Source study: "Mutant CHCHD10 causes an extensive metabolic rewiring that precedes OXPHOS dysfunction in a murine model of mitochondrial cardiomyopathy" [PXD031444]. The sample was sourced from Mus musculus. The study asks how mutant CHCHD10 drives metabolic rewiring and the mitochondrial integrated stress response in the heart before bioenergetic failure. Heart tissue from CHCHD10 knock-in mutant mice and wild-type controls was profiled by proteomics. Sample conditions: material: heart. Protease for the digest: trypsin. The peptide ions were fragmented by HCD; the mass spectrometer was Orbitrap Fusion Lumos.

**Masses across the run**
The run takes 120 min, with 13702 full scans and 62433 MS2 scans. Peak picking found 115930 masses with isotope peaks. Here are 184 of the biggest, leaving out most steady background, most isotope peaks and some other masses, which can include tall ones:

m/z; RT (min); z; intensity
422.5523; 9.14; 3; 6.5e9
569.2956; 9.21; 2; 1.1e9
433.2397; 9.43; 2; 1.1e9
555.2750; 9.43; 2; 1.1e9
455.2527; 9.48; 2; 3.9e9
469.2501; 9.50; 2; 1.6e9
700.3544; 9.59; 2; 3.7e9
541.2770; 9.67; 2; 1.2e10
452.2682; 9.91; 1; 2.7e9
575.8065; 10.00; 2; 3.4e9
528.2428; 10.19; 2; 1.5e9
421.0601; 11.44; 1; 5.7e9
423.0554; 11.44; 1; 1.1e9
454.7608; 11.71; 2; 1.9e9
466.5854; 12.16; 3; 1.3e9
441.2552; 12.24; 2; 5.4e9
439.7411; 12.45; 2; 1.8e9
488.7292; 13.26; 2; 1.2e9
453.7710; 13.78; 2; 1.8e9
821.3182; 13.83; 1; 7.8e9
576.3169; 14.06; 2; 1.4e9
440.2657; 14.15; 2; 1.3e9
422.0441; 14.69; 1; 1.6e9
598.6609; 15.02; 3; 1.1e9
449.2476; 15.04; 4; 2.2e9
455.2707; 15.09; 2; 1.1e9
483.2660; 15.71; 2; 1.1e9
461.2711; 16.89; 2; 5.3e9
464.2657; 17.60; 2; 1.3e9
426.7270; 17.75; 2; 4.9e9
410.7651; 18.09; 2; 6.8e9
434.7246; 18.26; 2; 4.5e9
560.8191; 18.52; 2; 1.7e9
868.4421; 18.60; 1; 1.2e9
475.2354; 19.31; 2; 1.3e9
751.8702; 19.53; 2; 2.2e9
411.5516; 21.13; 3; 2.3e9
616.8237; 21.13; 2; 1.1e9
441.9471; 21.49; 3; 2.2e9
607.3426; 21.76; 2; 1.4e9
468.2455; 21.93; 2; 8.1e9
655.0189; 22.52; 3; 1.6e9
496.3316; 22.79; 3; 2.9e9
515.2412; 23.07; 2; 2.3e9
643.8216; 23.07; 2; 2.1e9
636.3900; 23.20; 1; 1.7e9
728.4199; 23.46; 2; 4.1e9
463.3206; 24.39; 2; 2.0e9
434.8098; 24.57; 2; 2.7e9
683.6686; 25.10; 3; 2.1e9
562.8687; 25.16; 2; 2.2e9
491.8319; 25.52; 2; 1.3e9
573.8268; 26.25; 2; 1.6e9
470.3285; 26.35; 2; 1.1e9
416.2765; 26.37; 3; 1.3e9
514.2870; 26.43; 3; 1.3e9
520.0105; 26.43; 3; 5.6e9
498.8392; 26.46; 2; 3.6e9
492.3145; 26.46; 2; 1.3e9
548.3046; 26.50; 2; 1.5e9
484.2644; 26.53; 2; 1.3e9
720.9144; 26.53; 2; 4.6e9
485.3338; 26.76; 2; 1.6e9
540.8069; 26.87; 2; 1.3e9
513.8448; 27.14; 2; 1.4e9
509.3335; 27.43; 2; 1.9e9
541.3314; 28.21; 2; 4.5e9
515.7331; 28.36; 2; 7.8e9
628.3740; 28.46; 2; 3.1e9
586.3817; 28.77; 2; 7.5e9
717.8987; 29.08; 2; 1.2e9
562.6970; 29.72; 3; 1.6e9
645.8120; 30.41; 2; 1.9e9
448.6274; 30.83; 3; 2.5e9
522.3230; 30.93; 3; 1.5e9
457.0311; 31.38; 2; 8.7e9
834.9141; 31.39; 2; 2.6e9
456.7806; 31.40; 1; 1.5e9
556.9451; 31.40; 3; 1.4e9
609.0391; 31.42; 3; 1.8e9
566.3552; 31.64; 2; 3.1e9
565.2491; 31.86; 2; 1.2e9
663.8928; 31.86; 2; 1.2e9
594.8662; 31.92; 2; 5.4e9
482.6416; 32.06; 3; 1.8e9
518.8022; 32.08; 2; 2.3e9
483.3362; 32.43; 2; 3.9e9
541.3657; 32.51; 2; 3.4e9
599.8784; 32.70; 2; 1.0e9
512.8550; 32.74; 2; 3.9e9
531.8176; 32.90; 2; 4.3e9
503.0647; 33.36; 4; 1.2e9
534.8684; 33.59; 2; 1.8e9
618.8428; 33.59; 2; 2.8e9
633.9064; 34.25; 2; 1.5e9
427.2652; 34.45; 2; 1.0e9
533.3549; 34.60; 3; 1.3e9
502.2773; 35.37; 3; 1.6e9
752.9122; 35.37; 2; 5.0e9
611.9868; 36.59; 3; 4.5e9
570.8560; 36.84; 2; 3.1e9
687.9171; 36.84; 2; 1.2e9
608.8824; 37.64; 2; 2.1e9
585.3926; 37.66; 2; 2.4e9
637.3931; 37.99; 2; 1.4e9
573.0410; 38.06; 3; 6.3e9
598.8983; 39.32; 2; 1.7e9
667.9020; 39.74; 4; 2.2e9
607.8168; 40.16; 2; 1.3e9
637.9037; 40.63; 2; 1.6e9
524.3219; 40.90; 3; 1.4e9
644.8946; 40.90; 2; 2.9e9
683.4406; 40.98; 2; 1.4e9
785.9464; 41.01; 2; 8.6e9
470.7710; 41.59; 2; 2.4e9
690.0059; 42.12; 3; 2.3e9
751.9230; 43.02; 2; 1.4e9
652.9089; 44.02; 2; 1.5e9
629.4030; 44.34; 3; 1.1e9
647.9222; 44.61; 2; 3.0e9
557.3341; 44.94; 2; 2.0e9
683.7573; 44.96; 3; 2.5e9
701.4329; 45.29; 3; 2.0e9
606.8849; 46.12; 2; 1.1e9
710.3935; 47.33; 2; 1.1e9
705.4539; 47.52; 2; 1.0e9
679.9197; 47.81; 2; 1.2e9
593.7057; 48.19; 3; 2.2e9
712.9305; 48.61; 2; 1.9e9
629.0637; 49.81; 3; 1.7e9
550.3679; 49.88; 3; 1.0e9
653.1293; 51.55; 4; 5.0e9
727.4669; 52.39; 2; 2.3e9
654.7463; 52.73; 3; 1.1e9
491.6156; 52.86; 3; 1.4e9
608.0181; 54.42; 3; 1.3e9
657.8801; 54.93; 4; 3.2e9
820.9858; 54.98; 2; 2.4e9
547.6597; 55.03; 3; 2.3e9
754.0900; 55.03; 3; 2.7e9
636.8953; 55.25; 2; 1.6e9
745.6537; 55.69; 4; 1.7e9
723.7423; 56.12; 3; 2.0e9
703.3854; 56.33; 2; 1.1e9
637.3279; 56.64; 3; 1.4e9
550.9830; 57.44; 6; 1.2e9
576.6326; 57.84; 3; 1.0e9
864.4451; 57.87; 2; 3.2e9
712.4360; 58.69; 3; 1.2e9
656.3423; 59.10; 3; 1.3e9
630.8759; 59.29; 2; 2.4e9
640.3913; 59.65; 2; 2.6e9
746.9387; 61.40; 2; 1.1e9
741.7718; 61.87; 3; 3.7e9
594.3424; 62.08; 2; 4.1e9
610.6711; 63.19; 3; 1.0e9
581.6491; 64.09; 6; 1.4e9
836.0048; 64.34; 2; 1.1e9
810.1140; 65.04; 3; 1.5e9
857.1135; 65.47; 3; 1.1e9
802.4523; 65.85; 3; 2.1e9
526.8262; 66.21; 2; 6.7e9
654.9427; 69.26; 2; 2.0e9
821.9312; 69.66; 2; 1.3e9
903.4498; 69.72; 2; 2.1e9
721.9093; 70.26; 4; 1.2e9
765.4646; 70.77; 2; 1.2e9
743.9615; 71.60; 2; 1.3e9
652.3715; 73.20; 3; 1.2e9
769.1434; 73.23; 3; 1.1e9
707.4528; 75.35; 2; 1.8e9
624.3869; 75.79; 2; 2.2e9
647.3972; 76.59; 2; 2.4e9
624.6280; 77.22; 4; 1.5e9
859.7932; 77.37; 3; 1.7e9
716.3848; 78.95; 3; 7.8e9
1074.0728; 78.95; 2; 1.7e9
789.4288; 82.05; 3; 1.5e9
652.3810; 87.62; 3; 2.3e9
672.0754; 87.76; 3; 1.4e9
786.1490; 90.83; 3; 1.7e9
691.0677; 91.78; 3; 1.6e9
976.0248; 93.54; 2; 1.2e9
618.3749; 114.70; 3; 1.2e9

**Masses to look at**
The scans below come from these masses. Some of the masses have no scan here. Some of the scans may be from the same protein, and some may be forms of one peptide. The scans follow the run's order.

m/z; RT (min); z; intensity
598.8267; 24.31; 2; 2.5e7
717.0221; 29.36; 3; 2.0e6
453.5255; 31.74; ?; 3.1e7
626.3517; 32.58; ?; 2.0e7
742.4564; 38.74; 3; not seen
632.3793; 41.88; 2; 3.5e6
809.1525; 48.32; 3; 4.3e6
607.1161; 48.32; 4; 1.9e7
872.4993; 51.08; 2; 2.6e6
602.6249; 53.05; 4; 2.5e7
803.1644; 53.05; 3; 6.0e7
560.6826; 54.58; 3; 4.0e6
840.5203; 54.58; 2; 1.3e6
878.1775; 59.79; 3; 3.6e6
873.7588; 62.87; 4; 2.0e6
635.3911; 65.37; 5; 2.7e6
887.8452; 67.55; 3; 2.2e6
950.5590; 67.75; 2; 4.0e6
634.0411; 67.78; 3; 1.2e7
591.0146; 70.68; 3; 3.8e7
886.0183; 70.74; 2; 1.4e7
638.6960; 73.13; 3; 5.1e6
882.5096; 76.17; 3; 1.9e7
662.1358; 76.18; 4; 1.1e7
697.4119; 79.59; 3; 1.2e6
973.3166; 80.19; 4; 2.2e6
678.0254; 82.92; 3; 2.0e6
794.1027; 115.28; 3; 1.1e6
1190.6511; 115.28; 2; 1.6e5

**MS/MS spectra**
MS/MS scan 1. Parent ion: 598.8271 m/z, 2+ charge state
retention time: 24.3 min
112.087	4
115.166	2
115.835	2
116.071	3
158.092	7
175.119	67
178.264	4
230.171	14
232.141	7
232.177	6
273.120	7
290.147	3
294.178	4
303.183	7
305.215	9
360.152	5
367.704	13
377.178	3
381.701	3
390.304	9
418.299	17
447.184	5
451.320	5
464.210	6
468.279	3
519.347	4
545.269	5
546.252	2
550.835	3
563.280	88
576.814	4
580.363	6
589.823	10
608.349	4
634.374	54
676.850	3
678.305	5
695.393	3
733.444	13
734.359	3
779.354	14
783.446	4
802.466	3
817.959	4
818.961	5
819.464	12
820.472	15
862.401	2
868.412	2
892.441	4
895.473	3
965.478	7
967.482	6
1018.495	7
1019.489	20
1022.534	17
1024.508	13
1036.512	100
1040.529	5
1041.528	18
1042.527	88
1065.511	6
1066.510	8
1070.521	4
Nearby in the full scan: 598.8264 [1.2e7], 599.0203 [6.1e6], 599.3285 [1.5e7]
Leading candidate: (+304.21)-ITDVSSDR - 99%
Fragment annotation: 175.119 (y1), 290.147 (y2), 377.178 (y3), 464.210 (y4), 563.280 (y5), 678.305 (y6), 779.354 (y7), 418.299 (b1), 519.347 (b2), 634.374 (b3), 733.444 (b4), 820.472 (b5), 1022.534 (b7), 158.092 (y1-NH3), 273.120 (y2-NH3), 360.152 (y3-NH3), 447.184 (y4-NH3), 545.269 (y5-H2O), 546.252 (y5-NH3), 802.466 (b5-H2O), 390.304 (a1), 589.823 (precursor-H2O²⁺), 112.087 (immonium R-NH3), 305.215 (intact tag)

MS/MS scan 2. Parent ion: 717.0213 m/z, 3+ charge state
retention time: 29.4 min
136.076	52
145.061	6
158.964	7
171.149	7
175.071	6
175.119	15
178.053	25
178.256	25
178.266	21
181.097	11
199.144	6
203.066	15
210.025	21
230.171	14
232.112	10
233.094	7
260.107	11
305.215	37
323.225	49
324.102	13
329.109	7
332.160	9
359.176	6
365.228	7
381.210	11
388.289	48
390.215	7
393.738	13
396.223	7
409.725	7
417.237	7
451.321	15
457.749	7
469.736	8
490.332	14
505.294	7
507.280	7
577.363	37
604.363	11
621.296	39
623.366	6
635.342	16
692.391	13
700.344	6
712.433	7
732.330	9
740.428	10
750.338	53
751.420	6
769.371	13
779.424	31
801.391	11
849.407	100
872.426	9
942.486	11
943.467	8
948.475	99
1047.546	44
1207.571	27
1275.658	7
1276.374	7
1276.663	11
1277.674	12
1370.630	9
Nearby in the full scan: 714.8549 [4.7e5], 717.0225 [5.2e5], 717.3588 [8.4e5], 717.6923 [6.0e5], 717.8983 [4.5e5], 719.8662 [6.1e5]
Leading candidate: SDSGK(+304.21)YC(+57.02)VVVENSTGSR - 99%
Fragment annotation: 175.119 (y1), 621.296 (y6), 750.338 (y7), 849.407 (y8), 948.475 (y9), 1047.546 (y10), 1207.571 (y11), 1370.630 (y12), 203.066 (b2), 779.424 (b5), 390.215 (b5²⁺), 942.486 (b6), 732.330 (y7-H2O), 329.109 (b4-H2O), 381.210 (b5-H2O²⁺), 175.071 (a2), 145.061 (int. SG), 171.149 (int. VV-CO), 199.144 (int. VV), 232.112 (int. C(+57.02)V-CO), 260.107 (int. C(+57.02)V), 324.102 (int. YC(+57.02)), 359.176 (int. C(+57.02)VV), 490.332 (int. GK(+304.21)), 577.363 (int. SGK(+304.21)), 692.391 (int. DSGK(+304.21)), 740.428 (int. SGK(+304.21)Y), 136.076 (immonium Y), 305.215 (intact tag)

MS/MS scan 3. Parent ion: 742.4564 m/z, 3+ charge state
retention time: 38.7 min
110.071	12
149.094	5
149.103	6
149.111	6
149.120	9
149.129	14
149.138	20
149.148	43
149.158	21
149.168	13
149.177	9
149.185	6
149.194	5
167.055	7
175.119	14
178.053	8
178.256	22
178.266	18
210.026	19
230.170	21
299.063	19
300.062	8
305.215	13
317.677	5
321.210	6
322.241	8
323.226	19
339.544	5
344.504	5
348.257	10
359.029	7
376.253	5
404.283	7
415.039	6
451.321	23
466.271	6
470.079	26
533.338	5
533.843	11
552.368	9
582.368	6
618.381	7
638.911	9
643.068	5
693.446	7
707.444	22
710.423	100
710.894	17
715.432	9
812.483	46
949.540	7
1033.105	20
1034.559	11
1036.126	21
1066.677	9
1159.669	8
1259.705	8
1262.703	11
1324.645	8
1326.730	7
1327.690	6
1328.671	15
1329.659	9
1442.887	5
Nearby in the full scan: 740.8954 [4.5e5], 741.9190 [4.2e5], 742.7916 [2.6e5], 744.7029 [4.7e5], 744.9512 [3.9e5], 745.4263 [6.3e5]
Leading candidate: (+304.21)-VTK(+304.21)EPIHPYTK(+304.21) - 99%
Fragment annotation: 451.321 (y1), 552.368 (y2), 715.432 (y3), 812.483 (y4), 949.540 (y5), 1159.669 (y7), 404.283 (b1), 1066.677 (b4), 533.843 (b4²⁺), 582.368 (b5²⁺), 638.911 (b6²⁺), 707.444 (b7²⁺), 466.271 (y5-H2O²⁺), 110.071 (immonium H), 305.215 (intact tag)

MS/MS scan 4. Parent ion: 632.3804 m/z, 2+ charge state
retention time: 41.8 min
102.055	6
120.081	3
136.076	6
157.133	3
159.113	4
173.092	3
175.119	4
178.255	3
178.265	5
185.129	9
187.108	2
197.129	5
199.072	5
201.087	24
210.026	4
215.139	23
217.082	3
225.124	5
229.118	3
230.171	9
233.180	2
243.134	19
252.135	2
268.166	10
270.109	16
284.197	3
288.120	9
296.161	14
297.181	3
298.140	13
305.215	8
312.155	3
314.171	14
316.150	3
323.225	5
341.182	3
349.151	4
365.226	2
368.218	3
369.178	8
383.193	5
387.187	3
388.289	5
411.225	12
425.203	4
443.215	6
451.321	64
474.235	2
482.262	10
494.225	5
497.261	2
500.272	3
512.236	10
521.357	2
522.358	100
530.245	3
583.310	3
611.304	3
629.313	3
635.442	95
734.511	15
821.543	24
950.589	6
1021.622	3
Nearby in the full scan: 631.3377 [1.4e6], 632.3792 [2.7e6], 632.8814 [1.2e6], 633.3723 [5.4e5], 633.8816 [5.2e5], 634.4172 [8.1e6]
Leading candidate: ELAESVIAK(+304.21) - 99%
Fragment annotation: 451.321 (y1), 522.358 (y2), 635.442 (y3), 734.511 (y4), 821.543 (y5), 950.589 (y6), 1021.622 (y7), 243.134 (b2), 314.171 (b3), 443.215 (b4), 530.245 (b5), 629.313 (b6), 225.124 (b2-H2O), 296.161 (b3-H2O), 425.203 (b4-H2O), 512.236 (b5-H2O), 611.304 (b6-H2O), 102.055 (a1), 215.139 (a2), 157.133 (int. LA-CO), 159.113 (int. SV-CO), 173.092 (int. AE-CO), 185.129 (int. LA), 187.108 (int. SV), 199.072 (int. ES-H2O), 201.087 (int. AE), 217.082 (int. ES), 270.109 (int. AES-H2O), 284.197 (int. VIA), 288.120 (int. AES), 298.140 (int. ESV-H2O), 316.150 (int. ESV), 387.187 (int. AESV), 305.215 (intact tag)

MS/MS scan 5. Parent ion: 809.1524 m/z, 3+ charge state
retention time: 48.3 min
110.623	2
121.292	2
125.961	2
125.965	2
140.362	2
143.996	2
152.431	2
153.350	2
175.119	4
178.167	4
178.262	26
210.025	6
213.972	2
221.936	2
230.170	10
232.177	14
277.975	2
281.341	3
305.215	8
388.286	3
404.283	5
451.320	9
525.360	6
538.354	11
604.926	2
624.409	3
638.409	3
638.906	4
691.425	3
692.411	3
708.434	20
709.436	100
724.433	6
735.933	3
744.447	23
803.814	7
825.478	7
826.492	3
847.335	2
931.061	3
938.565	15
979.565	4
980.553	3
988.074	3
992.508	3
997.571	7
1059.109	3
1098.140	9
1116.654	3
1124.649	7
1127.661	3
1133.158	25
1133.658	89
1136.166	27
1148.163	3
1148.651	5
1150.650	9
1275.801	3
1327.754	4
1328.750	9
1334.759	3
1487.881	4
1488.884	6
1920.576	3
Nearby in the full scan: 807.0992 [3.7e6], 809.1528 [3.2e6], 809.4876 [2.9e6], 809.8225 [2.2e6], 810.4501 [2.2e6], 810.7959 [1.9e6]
Leading candidate: (+304.21)-VK(+304.21)GRPEPDITWSK(+304.21) - 99%
Fragment annotation: 451.320 (y1), 538.354 (y2), 724.433 (y3), 825.478 (y4), 938.565 (y5), 1150.650 (y7), 404.283 (b1), 525.360 (b4²⁺), 1275.801 (b6), 638.409 (b6²⁺), 1487.881 (b8), 744.447 (b8²⁺), 988.074 (b12²⁺), 735.933 (b8-NH3²⁺), 979.565 (b12-NH3²⁺), 305.215 (intact tag), 638.906 (b6²⁺ isotope), 1488.884 (b8 isotope)

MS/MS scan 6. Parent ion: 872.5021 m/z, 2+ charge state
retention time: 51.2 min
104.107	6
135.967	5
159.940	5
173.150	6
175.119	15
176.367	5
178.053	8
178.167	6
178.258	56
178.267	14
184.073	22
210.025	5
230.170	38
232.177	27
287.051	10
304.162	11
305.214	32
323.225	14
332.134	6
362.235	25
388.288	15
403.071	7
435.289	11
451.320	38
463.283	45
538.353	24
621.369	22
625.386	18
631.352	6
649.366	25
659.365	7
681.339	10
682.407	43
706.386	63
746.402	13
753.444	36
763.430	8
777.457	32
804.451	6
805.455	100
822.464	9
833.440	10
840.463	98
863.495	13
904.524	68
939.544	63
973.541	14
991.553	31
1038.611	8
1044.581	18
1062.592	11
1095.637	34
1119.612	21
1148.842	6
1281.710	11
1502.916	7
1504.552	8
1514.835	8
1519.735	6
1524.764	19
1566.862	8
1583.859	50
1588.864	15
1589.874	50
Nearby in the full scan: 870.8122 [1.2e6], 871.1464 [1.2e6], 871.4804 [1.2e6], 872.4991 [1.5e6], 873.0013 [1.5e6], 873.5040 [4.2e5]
Leading candidate: (+304.21)-GTWGVVSAGSSK(+304.21) - 99%
Fragment annotation: 451.320 (y1), 538.353 (y2), 625.386 (y3), 682.407 (y4), 753.444 (y5), 939.544 (y7), 1038.611 (y8), 1095.637 (y9), 1281.710 (y10), 362.235 (b1), 463.283 (b2), 649.366 (b3), 706.386 (b4), 805.455 (b5), 904.524 (b6), 991.553 (b7), 1062.592 (b8), 1119.612 (b9), 822.464 (y6-H2O), 631.352 (b3-H2O), 973.541 (b7-H2O), 1044.581 (b8-H2O), 435.289 (a2), 621.369 (a3), 777.457 (a5), 863.495 (precursor-H2O²⁺), 305.214 (intact tag)

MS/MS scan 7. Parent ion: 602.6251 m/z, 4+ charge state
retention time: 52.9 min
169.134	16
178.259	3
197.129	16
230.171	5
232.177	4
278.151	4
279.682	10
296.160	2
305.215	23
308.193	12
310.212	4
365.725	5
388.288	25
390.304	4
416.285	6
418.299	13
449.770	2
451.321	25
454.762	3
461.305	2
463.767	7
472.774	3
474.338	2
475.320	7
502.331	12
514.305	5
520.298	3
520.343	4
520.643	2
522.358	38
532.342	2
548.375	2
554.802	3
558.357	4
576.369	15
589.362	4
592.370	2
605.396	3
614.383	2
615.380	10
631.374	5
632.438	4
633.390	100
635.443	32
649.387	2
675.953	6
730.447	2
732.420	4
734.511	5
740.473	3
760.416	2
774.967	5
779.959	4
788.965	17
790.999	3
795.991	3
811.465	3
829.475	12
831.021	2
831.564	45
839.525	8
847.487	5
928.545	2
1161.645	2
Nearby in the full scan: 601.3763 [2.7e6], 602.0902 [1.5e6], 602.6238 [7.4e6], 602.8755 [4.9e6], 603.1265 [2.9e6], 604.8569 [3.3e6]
Leading candidate: (+304.21)-IGTGPPTESK(+304.21)PVIAK(+304.21) - 99%
Fragment annotation: 451.321 (y1), 522.358 (y2), 635.443 (y3), 734.511 (y4), 831.564 (y5), 416.285 (y5²⁺), 632.438 (y6²⁺), 675.953 (y7²⁺), 740.473 (y8²⁺), 790.999 (y9²⁺), 839.525 (y10²⁺), 592.370 (y11³⁺), 418.299 (b1), 475.320 (b2), 576.369 (b3), 633.390 (b4), 730.447 (b5), 928.545 (b7), 788.965 (b10²⁺), 558.357 (b3-H2O), 615.380 (b4-H2O), 779.959 (b10-H2O²⁺), 390.304 (a1), 548.375 (a3), 605.396 (a4), 169.134 (int. PV-CO), 197.129 (int. PV), 278.151 (int. PPT-H2O), 296.160 (int. PPT), 310.212 (int. PVI), 502.331 (int. SK(+304.21)-H2O), 520.343 (int. SK(+304.21)), 631.374 (int. ESK(+304.21)-H2O), 649.387 (int. ESK(+304.21)), 847.487 (int. PTESK(+304.21)), 305.215 (intact tag)

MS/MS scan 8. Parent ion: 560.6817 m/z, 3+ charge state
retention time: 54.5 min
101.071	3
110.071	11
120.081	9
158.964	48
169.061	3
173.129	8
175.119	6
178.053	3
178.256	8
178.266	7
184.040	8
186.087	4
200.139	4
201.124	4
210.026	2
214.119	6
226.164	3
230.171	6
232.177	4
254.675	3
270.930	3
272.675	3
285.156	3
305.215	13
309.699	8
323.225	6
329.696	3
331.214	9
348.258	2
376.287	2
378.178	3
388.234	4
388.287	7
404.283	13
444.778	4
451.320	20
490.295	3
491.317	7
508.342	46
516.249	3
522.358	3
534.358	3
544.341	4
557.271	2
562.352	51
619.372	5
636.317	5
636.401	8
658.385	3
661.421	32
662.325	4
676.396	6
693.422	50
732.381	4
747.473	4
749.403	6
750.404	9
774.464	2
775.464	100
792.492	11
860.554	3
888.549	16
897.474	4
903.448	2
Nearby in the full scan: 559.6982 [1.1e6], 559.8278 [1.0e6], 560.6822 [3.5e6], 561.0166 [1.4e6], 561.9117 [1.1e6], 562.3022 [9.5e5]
Leading candidate: (+304.21)-VSAVNIVGQGK(+304.21) - 99%
Fragment annotation: 451.320 (y1), 226.164 (y1²⁺), 508.342 (y2), 254.675 (y2²⁺), 636.401 (y3), 693.422 (y4), 792.492 (y5), 404.283 (b1), 491.317 (b2), 562.352 (b3), 661.421 (b4), 775.464 (b5), 888.549 (b6), 619.372 (y3-NH3), 676.396 (y4-NH3), 388.234 (y5-NH3²⁺), 444.778 (y6-NH3²⁺), 544.341 (b3-H2O), 376.287 (a1), 534.358 (a3), 747.473 (a5), 860.554 (a6), 186.087 (int. GQ), 214.119 (int. VN), 285.156 (int. AVN), 101.071 (immonium Q), 305.215 (intact tag)

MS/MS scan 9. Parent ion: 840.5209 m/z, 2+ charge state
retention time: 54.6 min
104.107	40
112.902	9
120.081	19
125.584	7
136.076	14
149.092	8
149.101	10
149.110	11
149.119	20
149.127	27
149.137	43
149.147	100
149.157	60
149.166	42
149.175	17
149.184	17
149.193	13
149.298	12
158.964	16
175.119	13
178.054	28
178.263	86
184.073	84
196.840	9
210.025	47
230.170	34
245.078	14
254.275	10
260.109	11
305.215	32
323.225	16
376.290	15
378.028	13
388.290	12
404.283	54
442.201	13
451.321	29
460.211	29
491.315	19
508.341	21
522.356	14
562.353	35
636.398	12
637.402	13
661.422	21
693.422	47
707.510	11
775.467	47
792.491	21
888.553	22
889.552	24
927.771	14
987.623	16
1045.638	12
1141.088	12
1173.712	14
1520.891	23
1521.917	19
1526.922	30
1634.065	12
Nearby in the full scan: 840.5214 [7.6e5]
The same neutral mass as scan 8, in a different charge state and at about the same time. The peaks in common include scan 8's b4, b5, b6, y1, y2, y3, y4 and y5.
Leading candidate: (+304.21)-VSAVNIVGQGK(+304.21) - 99%
Fragment annotation: 451.321 (y1), 508.341 (y2), 636.398 (y3), 693.422 (y4), 792.491 (y5), 404.283 (b1), 491.315 (b2), 562.353 (b3), 661.422 (b4), 775.467 (b5), 888.553 (b6), 987.623 (b7), 376.290 (a1), 305.215 (intact tag), 889.552 (b6 isotope)

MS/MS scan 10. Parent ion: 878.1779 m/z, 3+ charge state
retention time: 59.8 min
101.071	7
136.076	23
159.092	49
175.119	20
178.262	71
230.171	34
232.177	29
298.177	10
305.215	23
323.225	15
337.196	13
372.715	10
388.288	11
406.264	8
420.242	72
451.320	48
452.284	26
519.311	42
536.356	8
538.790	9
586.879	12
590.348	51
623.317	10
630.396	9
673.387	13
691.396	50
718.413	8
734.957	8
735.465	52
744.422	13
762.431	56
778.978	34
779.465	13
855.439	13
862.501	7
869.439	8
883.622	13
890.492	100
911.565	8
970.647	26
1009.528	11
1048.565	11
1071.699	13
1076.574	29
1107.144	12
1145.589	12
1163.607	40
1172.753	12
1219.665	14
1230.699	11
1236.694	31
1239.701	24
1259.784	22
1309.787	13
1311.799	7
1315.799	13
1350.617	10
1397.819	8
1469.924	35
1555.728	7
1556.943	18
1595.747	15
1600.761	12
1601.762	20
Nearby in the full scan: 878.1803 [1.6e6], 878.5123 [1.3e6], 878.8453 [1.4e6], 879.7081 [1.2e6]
Leading candidate: (+304.21)-DVATAQWSPLSTTSK(+304.21)K(+304.21) - 99%
Fragment annotation: 451.320 (y1), 883.622 (y2), 970.647 (y3), 1071.699 (y4), 536.356 (y4²⁺), 1172.753 (y5), 586.879 (y5²⁺), 1259.784 (y6), 630.396 (y6²⁺), 1469.924 (y8), 735.465 (y8²⁺), 1556.943 (y9), 778.978 (y9²⁺), 1107.144 (y15²⁺), 420.242 (b1), 519.311 (b2), 590.348 (b3), 691.396 (b4), 762.431 (b5), 890.492 (b6), 1076.574 (b7), 1163.607 (b8), 673.387 (b4-H2O), 744.422 (b5-H2O), 1145.589 (b8-H2O), 862.501 (a6), 298.177 (int. SPL), 101.071 (immonium Q), 159.092 (immonium W), 305.215 (intact tag)

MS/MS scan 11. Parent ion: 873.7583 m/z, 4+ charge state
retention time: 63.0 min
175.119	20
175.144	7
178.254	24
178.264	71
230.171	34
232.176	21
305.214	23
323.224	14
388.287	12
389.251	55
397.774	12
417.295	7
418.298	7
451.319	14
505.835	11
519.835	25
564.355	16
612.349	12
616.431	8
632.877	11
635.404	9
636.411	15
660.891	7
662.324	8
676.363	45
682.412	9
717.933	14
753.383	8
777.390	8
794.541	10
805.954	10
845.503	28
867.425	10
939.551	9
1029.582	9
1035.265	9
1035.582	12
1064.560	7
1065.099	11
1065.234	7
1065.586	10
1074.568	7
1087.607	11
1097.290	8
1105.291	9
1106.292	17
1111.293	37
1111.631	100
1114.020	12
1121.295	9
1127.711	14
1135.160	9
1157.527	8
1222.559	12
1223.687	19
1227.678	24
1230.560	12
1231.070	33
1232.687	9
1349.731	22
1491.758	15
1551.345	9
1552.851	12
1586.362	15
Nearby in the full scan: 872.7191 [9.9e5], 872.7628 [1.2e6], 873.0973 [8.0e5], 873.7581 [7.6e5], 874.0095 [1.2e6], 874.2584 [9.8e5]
Leading candidate: (+304.21)-GK(+304.21)PFPEVAWTK(+304.21)DK(+304.21)DATDLTR - 90%
Fragment annotation: 175.119 (y1), 389.251 (y3), 676.363 (y6), 1223.687 (y8), 612.349 (y8²⁺), 1029.582 (y12²⁺), 1065.099 (y13²⁺), 1227.678 (y16²⁺), 1349.731 (y18²⁺), 794.541 (b2), 397.774 (b2²⁺), 519.835 (b4²⁺), 632.877 (b6²⁺), 682.412 (b7²⁺), 717.933 (b8²⁺), 1135.160 (b12²⁺), 939.551 (b14³⁺), 1035.265 (b17³⁺), 305.214 (intact tag)

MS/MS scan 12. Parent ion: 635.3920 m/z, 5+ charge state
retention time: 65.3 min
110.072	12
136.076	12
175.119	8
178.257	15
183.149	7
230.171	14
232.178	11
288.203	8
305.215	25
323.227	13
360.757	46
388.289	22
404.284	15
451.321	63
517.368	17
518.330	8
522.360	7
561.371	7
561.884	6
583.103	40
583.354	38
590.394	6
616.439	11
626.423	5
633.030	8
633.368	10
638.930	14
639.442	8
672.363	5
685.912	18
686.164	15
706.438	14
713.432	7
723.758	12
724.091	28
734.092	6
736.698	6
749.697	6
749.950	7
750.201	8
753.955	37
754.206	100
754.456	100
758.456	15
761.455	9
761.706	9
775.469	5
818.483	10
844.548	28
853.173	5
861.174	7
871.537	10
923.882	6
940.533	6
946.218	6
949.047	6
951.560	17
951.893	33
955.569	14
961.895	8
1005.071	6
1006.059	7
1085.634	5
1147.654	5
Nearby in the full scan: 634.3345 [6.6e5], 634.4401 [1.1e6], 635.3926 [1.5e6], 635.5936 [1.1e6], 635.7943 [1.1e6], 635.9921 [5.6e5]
Leading candidate: (+304.21)-VLVLDK(+304.21)PGPPRDLEVSEIRK(+304.21) - 90%
Fragment annotation: 451.321 (y1), 360.757 (y3²⁺), 518.330 (y6²⁺), 949.047 (y14²⁺), 633.030 (y14³⁺), 853.173 (y17³⁺), 923.882 (y19³⁺), 404.284 (b1), 517.368 (b2), 616.439 (b3), 844.548 (b5), 638.930 (b6²⁺), 713.432 (b14³⁺), 775.469 (b16³⁺), 818.483 (b17³⁺), 590.394 (y2-NH3), 940.533 (y14-NH3²⁺), 305.215 (intact tag), 633.368 (y14³⁺ isotope)

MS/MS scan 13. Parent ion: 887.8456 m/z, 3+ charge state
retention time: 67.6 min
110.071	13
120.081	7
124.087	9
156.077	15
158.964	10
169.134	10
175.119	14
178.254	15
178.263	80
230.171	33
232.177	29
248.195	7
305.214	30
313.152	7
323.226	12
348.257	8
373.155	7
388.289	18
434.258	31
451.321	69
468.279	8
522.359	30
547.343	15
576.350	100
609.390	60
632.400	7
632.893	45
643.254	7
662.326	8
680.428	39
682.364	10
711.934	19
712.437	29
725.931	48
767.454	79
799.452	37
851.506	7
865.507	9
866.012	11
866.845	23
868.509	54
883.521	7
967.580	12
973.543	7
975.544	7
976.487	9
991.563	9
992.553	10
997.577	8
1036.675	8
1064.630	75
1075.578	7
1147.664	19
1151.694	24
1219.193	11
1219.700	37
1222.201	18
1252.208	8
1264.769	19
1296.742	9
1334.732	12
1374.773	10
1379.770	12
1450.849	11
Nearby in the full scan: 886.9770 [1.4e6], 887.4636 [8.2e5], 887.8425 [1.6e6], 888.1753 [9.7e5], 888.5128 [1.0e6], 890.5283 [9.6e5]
Leading candidate: (+304.21)-ELGK(+304.21)DIWM(+15.99)PVTSASAK(+304.21) - 99%
Fragment annotation: 451.321 (y1), 522.359 (y2), 609.390 (y3), 680.428 (y4), 767.454 (y5), 868.509 (y6), 967.580 (y7), 1064.630 (y8), 434.258 (b1), 547.343 (b2), 1036.675 (b4), 1151.694 (b5), 576.350 (b5²⁺), 1264.769 (b6), 632.893 (b6²⁺), 1450.849 (b7), 725.931 (b7²⁺), 799.452 (b8²⁺), 1147.664 (y9-CH4SO), 305.214 (intact tag)

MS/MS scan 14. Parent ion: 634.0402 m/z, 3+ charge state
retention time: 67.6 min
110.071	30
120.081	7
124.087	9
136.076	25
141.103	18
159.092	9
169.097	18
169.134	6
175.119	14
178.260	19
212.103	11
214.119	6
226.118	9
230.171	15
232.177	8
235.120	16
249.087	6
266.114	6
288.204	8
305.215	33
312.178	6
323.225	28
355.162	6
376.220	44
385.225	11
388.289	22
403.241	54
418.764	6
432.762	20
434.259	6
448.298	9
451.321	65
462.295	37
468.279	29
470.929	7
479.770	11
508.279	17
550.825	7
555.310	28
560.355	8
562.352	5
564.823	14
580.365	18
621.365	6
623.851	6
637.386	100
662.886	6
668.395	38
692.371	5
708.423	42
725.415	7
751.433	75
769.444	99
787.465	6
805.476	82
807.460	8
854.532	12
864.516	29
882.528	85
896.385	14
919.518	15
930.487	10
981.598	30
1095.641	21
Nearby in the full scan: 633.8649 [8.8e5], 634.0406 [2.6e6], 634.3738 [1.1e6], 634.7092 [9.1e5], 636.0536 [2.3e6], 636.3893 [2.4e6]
Leading candidate: (+304.21)-YSLTLVNPAGEK(+304.21) - 99%
Fragment annotation: 451.321 (y1), 580.365 (y2), 637.386 (y3), 708.423 (y4), 805.476 (y5), 403.241 (y5²⁺), 919.518 (y6), 468.279 (b1), 555.310 (b2), 668.395 (b3), 769.444 (b4), 882.528 (b5), 981.598 (b6), 1095.641 (b7), 562.352 (y2-H2O), 787.465 (y5-H2O), 751.433 (b4-H2O), 864.516 (b5-H2O), 854.532 (a5), 141.103 (int. PA-CO), 169.097 (int. PA), 212.103 (int. NP), 214.119 (int. VN), 226.118 (int. PAG), 355.162 (int. PAGE), 136.076 (immonium Y), 305.215 (intact tag)

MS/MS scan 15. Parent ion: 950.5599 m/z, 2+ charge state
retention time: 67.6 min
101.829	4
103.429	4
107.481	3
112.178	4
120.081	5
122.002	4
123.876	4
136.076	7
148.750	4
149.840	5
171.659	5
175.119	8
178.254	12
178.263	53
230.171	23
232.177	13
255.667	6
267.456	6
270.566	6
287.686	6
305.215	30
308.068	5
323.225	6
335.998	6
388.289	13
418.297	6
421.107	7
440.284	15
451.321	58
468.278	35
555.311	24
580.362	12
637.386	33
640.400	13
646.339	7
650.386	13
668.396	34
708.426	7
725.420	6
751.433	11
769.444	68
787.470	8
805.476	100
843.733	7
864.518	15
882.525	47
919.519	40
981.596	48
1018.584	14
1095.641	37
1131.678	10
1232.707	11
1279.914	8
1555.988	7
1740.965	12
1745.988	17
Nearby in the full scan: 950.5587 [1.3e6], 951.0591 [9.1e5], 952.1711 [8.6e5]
The same neutral mass as scan 14, at another charge and at about the same time. Recurring here: scan 14's b6, b7, y1, y2, y3, y4, y5 and y6.
Leading candidate: (+304.21)-YSLTLVNPAGEK(+304.21) - 99%
Fragment annotation: 451.321 (y1), 580.362 (y2), 637.386 (y3), 708.426 (y4), 805.476 (y5), 919.519 (y6), 1018.584 (y7), 1131.678 (y8), 468.278 (b1), 555.311 (b2), 668.396 (b3), 769.444 (b4), 882.525 (b5), 981.596 (b6), 1095.641 (b7), 787.470 (y5-H2O), 650.386 (b3-H2O), 751.433 (b4-H2O), 864.518 (b5-H2O), 440.284 (a1), 640.400 (a3), 136.076 (immonium Y), 305.215 (intact tag)

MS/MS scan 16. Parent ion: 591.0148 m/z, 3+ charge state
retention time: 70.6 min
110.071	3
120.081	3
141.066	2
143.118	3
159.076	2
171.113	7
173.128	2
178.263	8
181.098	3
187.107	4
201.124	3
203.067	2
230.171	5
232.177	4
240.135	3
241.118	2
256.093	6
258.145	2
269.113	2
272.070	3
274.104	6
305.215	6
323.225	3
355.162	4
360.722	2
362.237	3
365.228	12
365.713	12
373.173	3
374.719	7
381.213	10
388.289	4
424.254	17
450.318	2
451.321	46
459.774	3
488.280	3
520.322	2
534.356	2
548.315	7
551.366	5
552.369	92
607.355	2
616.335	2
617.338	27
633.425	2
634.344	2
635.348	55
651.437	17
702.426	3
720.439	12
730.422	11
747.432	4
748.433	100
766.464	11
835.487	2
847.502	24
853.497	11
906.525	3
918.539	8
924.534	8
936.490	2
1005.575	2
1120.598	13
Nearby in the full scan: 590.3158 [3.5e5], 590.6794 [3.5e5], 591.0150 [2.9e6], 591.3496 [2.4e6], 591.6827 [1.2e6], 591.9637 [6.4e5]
Leading candidate: (+304.21)-GWSIVASDVTK(+304.21) - 99%
Fragment annotation: 451.321 (y1), 552.369 (y2), 651.437 (y3), 766.464 (y4), 853.497 (y5), 924.534 (y6), 362.237 (b1), 548.315 (b2), 635.348 (b3), 748.433 (b4), 847.502 (b5), 918.539 (b6), 1005.575 (b7), 1120.598 (b8), 534.356 (y2-H2O), 633.425 (y3-H2O), 835.487 (y5-H2O), 906.525 (y6-H2O), 617.338 (b3-H2O), 730.422 (b4-H2O), 520.322 (a2), 607.355 (a3), 720.439 (a4), 141.066 (int. AS-H2O), 143.118 (int. VA-CO), 159.076 (int. AS), 171.113 (int. VA), 173.128 (int. SI-CO), 201.124 (int. SI), 203.067 (int. SD), 240.135 (int. VAS-H2O), 256.093 (int. ASD-H2O), 258.145 (int. VAS), 274.104 (int. ASD), 373.173 (int. VASD), 305.215 (intact tag)

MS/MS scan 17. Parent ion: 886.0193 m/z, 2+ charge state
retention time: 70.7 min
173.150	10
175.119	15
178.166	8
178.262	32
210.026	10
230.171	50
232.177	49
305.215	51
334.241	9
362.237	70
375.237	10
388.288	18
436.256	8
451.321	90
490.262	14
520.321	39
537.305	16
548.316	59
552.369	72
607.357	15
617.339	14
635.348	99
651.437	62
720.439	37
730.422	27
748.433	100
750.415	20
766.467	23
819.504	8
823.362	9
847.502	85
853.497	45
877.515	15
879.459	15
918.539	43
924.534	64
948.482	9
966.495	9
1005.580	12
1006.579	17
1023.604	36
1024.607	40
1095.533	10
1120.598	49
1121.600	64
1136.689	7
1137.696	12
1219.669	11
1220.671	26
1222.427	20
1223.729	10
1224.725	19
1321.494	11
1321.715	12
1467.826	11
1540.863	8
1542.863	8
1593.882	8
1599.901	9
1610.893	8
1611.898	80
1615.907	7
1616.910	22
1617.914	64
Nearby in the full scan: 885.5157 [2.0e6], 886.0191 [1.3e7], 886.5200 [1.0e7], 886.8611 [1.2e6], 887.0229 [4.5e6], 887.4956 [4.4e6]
The same neutral mass as scan 16, at another charge and at about the same time. The peaks in common include that scan's b7, b8, y1, y2, y3, y4, y5 and y6.
Leading candidate: (+304.21)-GWSIVASDVTK(+304.21) - 99%
Fragment annotation: 451.321 (y1), 552.369 (y2), 651.437 (y3), 766.467 (y4), 853.497 (y5), 924.534 (y6), 1023.604 (y7), 1136.689 (y8), 1223.729 (y9), 362.237 (b1), 548.316 (b2), 635.348 (b3), 748.433 (b4), 847.502 (b5), 918.539 (b6), 1005.580 (b7), 1120.598 (b8), 1219.669 (b9), 1006.579 (y7-NH3), 617.339 (b3-H2O), 730.422 (b4-H2O), 334.241 (a1), 520.321 (a2), 607.357 (a3), 720.439 (a4), 819.504 (a5), 305.215 (intact tag), 1024.607 (y7 isotope), 1121.600 (b8 isotope)

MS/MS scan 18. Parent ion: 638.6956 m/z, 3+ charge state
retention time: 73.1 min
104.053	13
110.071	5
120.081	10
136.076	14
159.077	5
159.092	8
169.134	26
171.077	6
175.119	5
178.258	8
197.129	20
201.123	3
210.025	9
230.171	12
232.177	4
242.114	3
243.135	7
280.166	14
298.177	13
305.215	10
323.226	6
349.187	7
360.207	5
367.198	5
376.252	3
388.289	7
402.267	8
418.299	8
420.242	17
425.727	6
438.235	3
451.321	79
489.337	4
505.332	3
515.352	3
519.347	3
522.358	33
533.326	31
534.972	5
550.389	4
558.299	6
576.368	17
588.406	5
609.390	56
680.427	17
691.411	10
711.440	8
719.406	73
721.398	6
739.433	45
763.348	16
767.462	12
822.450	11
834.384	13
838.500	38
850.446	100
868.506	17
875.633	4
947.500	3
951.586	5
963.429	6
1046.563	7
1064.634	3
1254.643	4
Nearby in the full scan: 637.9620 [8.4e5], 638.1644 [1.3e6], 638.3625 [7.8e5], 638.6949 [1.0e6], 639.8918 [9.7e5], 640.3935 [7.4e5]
Against scan 13, this peptide measures about 747.45 Da lighter. Shared peaks include scan 13's y1, y2, y3, y4, y5, y6 and y8.
Leading candidate: (+304.21)-DIWMPVTSASAK(+304.21) - 99%
Fragment annotation: 451.321 (y1), 522.358 (y2), 609.390 (y3), 680.427 (y4), 767.462 (y5), 868.506 (y6), 1064.634 (y8), 420.242 (b1), 533.326 (b2), 719.406 (b3), 850.446 (b4), 947.500 (b5), 1046.563 (b6), 505.332 (a2), 691.411 (a3), 822.450 (a4), 159.077 (int. SA), 169.134 (int. PV-CO), 197.129 (int. PV), 201.123 (int. VT), 280.166 (int. PVT-H2O), 298.177 (int. PVT), 104.053 (immonium M), 159.092 (immonium W), 305.215 (intact tag)

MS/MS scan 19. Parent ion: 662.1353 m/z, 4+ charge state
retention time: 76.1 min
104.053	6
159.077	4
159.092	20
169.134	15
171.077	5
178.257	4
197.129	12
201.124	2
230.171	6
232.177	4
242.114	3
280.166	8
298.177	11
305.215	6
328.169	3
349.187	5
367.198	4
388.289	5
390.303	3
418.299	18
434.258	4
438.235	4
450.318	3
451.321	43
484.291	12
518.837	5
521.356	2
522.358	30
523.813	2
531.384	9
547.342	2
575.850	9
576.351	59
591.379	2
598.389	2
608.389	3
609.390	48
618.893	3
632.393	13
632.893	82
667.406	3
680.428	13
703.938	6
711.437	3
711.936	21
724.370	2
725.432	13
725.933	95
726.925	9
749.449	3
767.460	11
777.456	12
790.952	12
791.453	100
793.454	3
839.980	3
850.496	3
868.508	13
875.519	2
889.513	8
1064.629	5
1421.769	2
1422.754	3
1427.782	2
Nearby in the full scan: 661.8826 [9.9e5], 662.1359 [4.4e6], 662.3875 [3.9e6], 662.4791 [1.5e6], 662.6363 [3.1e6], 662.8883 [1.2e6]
Compared with scan 13, this peptide measures about 16.00 Da lighter. The peaks in common include that scan's b7²⁺, y1, y2, y3, y4, y5, y6 and y8. Moved by the same mass, divided by the ion's charge: scan 13's b8²⁺ to 791.453.
Leading candidate: (+304.21)-ELGK(+304.21)DIWMPVTSASAK(+304.21) - 99%
Fragment annotation: 451.321 (y1), 522.358 (y2), 609.390 (y3), 680.428 (y4), 767.460 (y5), 868.508 (y6), 484.291 (y7²⁺), 1064.629 (y8), 434.258 (b1), 547.342 (b2), 518.837 (b4²⁺), 576.351 (b5²⁺), 632.893 (b6²⁺), 725.933 (b7²⁺), 791.453 (b8²⁺), 839.980 (b9²⁺), 889.513 (b10²⁺), 591.379 (y3-H2O), 749.449 (y5-H2O), 850.496 (y6-H2O), 523.813 (y8-H2O²⁺), 159.077 (int. SA), 169.134 (int. PV-CO), 197.129 (int. PV), 201.124 (int. VT), 280.166 (int. PVT-H2O), 298.177 (int. PVT), 328.169 (int. MPV), 104.053 (immonium M), 159.092 (immonium W), 305.215 (intact tag)

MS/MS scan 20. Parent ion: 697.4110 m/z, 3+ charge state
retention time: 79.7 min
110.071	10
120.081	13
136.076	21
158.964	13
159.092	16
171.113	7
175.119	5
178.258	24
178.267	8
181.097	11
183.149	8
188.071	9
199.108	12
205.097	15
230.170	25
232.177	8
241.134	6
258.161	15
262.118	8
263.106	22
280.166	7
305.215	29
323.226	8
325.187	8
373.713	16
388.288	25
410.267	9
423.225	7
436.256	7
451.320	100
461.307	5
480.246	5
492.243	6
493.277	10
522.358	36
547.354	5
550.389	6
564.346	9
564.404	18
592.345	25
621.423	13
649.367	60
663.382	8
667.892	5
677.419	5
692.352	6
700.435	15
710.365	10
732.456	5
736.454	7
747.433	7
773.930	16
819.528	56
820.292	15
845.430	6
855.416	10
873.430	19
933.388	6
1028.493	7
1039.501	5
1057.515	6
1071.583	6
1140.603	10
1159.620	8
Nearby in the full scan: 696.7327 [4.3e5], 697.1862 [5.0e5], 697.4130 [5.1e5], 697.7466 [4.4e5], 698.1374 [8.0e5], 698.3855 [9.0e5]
Leading candidate: (+304.21)-MGVGPPLDSIPTVAK(+304.21) - 99%
Fragment annotation: 451.320 (y1), 522.358 (y2), 621.423 (y3), 819.528 (y5), 410.267 (y5²⁺), 436.256 (b1), 493.277 (b2), 592.345 (b3), 649.367 (b4), 1071.583 (b8), 1140.603 (b9-H2O), 564.346 (a3), 423.225 (int. PPLD), 305.215 (intact tag)

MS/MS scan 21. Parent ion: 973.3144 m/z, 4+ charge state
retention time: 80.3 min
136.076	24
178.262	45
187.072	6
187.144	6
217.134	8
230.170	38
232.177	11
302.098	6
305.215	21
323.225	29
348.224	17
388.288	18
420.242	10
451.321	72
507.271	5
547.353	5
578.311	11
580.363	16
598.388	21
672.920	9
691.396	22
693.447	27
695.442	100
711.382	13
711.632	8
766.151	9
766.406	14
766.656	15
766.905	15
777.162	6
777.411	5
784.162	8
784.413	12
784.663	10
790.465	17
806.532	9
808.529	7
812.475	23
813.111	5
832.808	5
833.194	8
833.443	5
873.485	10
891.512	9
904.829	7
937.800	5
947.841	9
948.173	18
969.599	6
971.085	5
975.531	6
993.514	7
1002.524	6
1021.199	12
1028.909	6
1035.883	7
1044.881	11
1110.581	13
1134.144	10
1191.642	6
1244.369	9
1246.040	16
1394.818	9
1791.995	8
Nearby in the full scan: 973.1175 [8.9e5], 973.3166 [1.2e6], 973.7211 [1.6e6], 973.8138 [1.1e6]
Leading candidate: (+304.21)-DSALVTWNK(+304.21)PNDGGK(+304.21)PITNYILEK(+304.21) - 99%
Fragment annotation: 451.321 (y1), 580.363 (y2), 693.447 (y3), 806.532 (y4), 969.599 (y5), 1394.818 (y9), 971.085 (y12²⁺), 1134.144 (y15²⁺), 420.242 (b1), 507.271 (b2), 578.311 (b3), 691.396 (b4), 790.465 (b5), 891.512 (b6), 1191.642 (b8), 812.475 (b9²⁺), 975.531 (b12²⁺), 832.808 (b15³⁺), 1028.909 (b20³⁺), 547.353 (int. GGK(+304.21)), 136.076 (immonium Y), 305.215 (intact tag)

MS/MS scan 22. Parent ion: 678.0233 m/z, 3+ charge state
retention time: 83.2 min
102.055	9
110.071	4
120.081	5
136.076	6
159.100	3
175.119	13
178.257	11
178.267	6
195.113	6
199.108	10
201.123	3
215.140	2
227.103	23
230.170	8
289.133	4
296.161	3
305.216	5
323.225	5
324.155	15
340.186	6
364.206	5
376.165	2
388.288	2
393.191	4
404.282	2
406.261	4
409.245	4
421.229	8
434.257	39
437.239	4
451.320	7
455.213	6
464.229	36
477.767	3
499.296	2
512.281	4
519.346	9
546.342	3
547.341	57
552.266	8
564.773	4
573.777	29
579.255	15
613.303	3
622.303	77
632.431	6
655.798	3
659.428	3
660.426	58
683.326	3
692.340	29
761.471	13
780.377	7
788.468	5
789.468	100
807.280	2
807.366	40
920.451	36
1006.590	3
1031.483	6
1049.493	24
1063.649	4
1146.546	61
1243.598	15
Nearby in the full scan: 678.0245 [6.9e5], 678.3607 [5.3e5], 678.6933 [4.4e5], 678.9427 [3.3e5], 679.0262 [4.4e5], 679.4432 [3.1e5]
Leading candidate: (+304.21)-EILEPPEIDLDASMR - 99%
Fragment annotation: 175.119 (y1), 393.191 (y3), 464.229 (y4), 579.255 (y5), 692.340 (y6), 807.366 (y7), 920.451 (y8), 1049.493 (y9), 1146.546 (y10), 573.777 (y10²⁺), 1243.598 (y11), 622.303 (y11²⁺), 434.257 (b1), 547.341 (b2), 660.426 (b3), 789.468 (b4), 289.133 (y2-NH3), 376.165 (y3-NH3), 1031.483 (y9-H2O), 564.773 (y10-H2O²⁺), 613.303 (y11-H2O²⁺), 406.261 (a1), 519.346 (a2), 632.431 (a3), 761.471 (a4), 195.113 (int. PP), 199.108 (int. EP-CO), 227.103 (int. EP), 324.155 (int. EPP), 340.186 (int. LEP), 437.239 (int. LEPP), 455.213 (int. PEID), 552.266 (int. PPEID), 683.326 (int. PEIDLD), 102.055 (immonium E), 305.216 (intact tag)

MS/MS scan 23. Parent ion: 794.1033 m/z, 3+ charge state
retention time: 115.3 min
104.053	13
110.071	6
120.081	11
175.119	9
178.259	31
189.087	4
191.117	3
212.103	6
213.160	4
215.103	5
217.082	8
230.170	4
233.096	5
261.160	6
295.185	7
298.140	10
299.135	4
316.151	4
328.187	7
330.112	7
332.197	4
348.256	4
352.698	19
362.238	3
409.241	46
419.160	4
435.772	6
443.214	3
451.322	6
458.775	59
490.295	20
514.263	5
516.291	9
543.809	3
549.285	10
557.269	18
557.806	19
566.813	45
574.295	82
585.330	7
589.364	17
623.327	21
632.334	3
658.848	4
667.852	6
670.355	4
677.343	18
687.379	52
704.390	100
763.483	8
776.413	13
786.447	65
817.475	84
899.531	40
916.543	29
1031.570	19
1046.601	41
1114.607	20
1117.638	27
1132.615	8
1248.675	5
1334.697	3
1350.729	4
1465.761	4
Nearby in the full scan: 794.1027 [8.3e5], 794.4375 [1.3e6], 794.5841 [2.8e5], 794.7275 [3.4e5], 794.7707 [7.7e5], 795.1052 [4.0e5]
Leading candidate: (+304.21)-GQVDLVDTMAFLVIPNSTR - 99%
Fragment annotation: 175.119 (y1), 574.295 (y5), 687.379 (y6), 786.447 (y7), 899.531 (y8), 1046.601 (y9), 1117.638 (y10), 1248.675 (y11), 362.238 (b1), 490.295 (b2), 589.364 (b3), 704.390 (b4), 817.475 (b5), 916.543 (b6), 1031.570 (b7), 1132.615 (b8), 1334.697 (b10), 557.269 (y5-NH3), 670.355 (y6-NH3), 1114.607 (b8-H2O), 189.087 (int. ST), 212.103 (int. PN), 213.160 (int. LV), 215.103 (int. VD), 217.082 (int. DT), 233.096 (int. TM), 261.160 (int. FL), 298.140 (int. VDT-H2O), 299.135 (int. PNS), 316.151 (int. VDT), 328.187 (int. VDL), 332.197 (int. AFL), 419.160 (int. DTMA), 443.214 (int. DLVD), 104.053 (immonium M), 120.081 (immonium F)

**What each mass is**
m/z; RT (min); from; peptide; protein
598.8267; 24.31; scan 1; (+304.21)-ITDVSSDR; Ttn
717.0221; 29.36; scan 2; SDSGK(+304.21)YC(+57.02)VVVENSTGSR; Ttn
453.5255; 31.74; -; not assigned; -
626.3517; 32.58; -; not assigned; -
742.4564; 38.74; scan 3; (+304.21)-VTK(+304.21)EPIHPYTK(+304.21); Ttn
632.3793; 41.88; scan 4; ELAESVIAK(+304.21); Ttn
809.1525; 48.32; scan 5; (+304.21)-VK(+304.21)GRPEPDITWSK(+304.21); Ttn
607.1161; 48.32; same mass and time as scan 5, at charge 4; (+304.21)-VK(+304.21)GRPEPDITWSK(+304.21); Ttn
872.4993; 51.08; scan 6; (+304.21)-GTWGVVSAGSSK(+304.21); Ttn
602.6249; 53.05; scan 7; (+304.21)-IGTGPPTESK(+304.21)PVIAK(+304.21); Ttn
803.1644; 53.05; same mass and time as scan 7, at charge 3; (+304.21)-IGTGPPTESK(+304.21)PVIAK(+304.21); Ttn
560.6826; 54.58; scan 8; (+304.21)-VSAVNIVGQGK(+304.21); Ttn
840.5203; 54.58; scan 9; (+304.21)-VSAVNIVGQGK(+304.21); Ttn
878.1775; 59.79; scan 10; (+304.21)-DVATAQWSPLSTTSK(+304.21)K(+304.21); Ttn
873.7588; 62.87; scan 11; (+304.21)-GK(+304.21)PFPEVAWTK(+304.21)DK(+304.21)DATDLTR; Ttn
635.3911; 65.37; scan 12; (+304.21)-VLVLDK(+304.21)PGPPRDLEVSEIRK(+304.21); Ttn
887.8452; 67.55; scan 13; (+304.21)-ELGK(+304.21)DIWM(+15.99)PVTSASAK(+304.21); Ttn
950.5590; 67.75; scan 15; (+304.21)-YSLTLVNPAGEK(+304.21); Ttn
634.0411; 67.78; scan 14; (+304.21)-YSLTLVNPAGEK(+304.21); Ttn
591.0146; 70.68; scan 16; (+304.21)-GWSIVASDVTK(+304.21); Ttn
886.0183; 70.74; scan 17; (+304.21)-GWSIVASDVTK(+304.21); Ttn
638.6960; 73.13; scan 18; (+304.21)-DIWMPVTSASAK(+304.21); Ttn
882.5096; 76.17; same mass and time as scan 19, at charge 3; (+304.21)-ELGK(+304.21)DIWMPVTSASAK(+304.21); Ttn
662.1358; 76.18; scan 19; (+304.21)-ELGK(+304.21)DIWMPVTSASAK(+304.21); Ttn
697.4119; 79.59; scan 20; (+304.21)-MGVGPPLDSIPTVAK(+304.21); Ttn
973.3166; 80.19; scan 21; (+304.21)-DSALVTWNK(+304.21)PNDGGK(+304.21)PITNYILEK(+304.21); Ttn
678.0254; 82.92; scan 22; (+304.21)-EILEPPEIDLDASMR; Ttn
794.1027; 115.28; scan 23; (+304.21)-GQVDLVDTMAFLVIPNSTR; Ttn
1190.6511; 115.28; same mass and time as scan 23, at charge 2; (+304.21)-GQVDLVDTMAFLVIPNSTR; Ttn

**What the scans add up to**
- Scans 1, 2, 3, 4, 5, 6, 7, 8, 9, 10, 11, 12, 13, 14, 15, 16, 17, 18, 19, 20, 21, 22 and 23: 19 peptides of Titin (Ttn, A2ASS6). These scans cover residues 18580-18590, 18673-18689, 18742-18757, 18815-18838, 18849-18859, 19093-19112, 19139-19154, 19438-19449, 19473-19487, 19681-19689, 19721-19733, 19836-19846, 20016-20035, 20094-20101, 20165-20179, 20388-20402, 20441-20459 and 20465-20476 of its 35213 residues.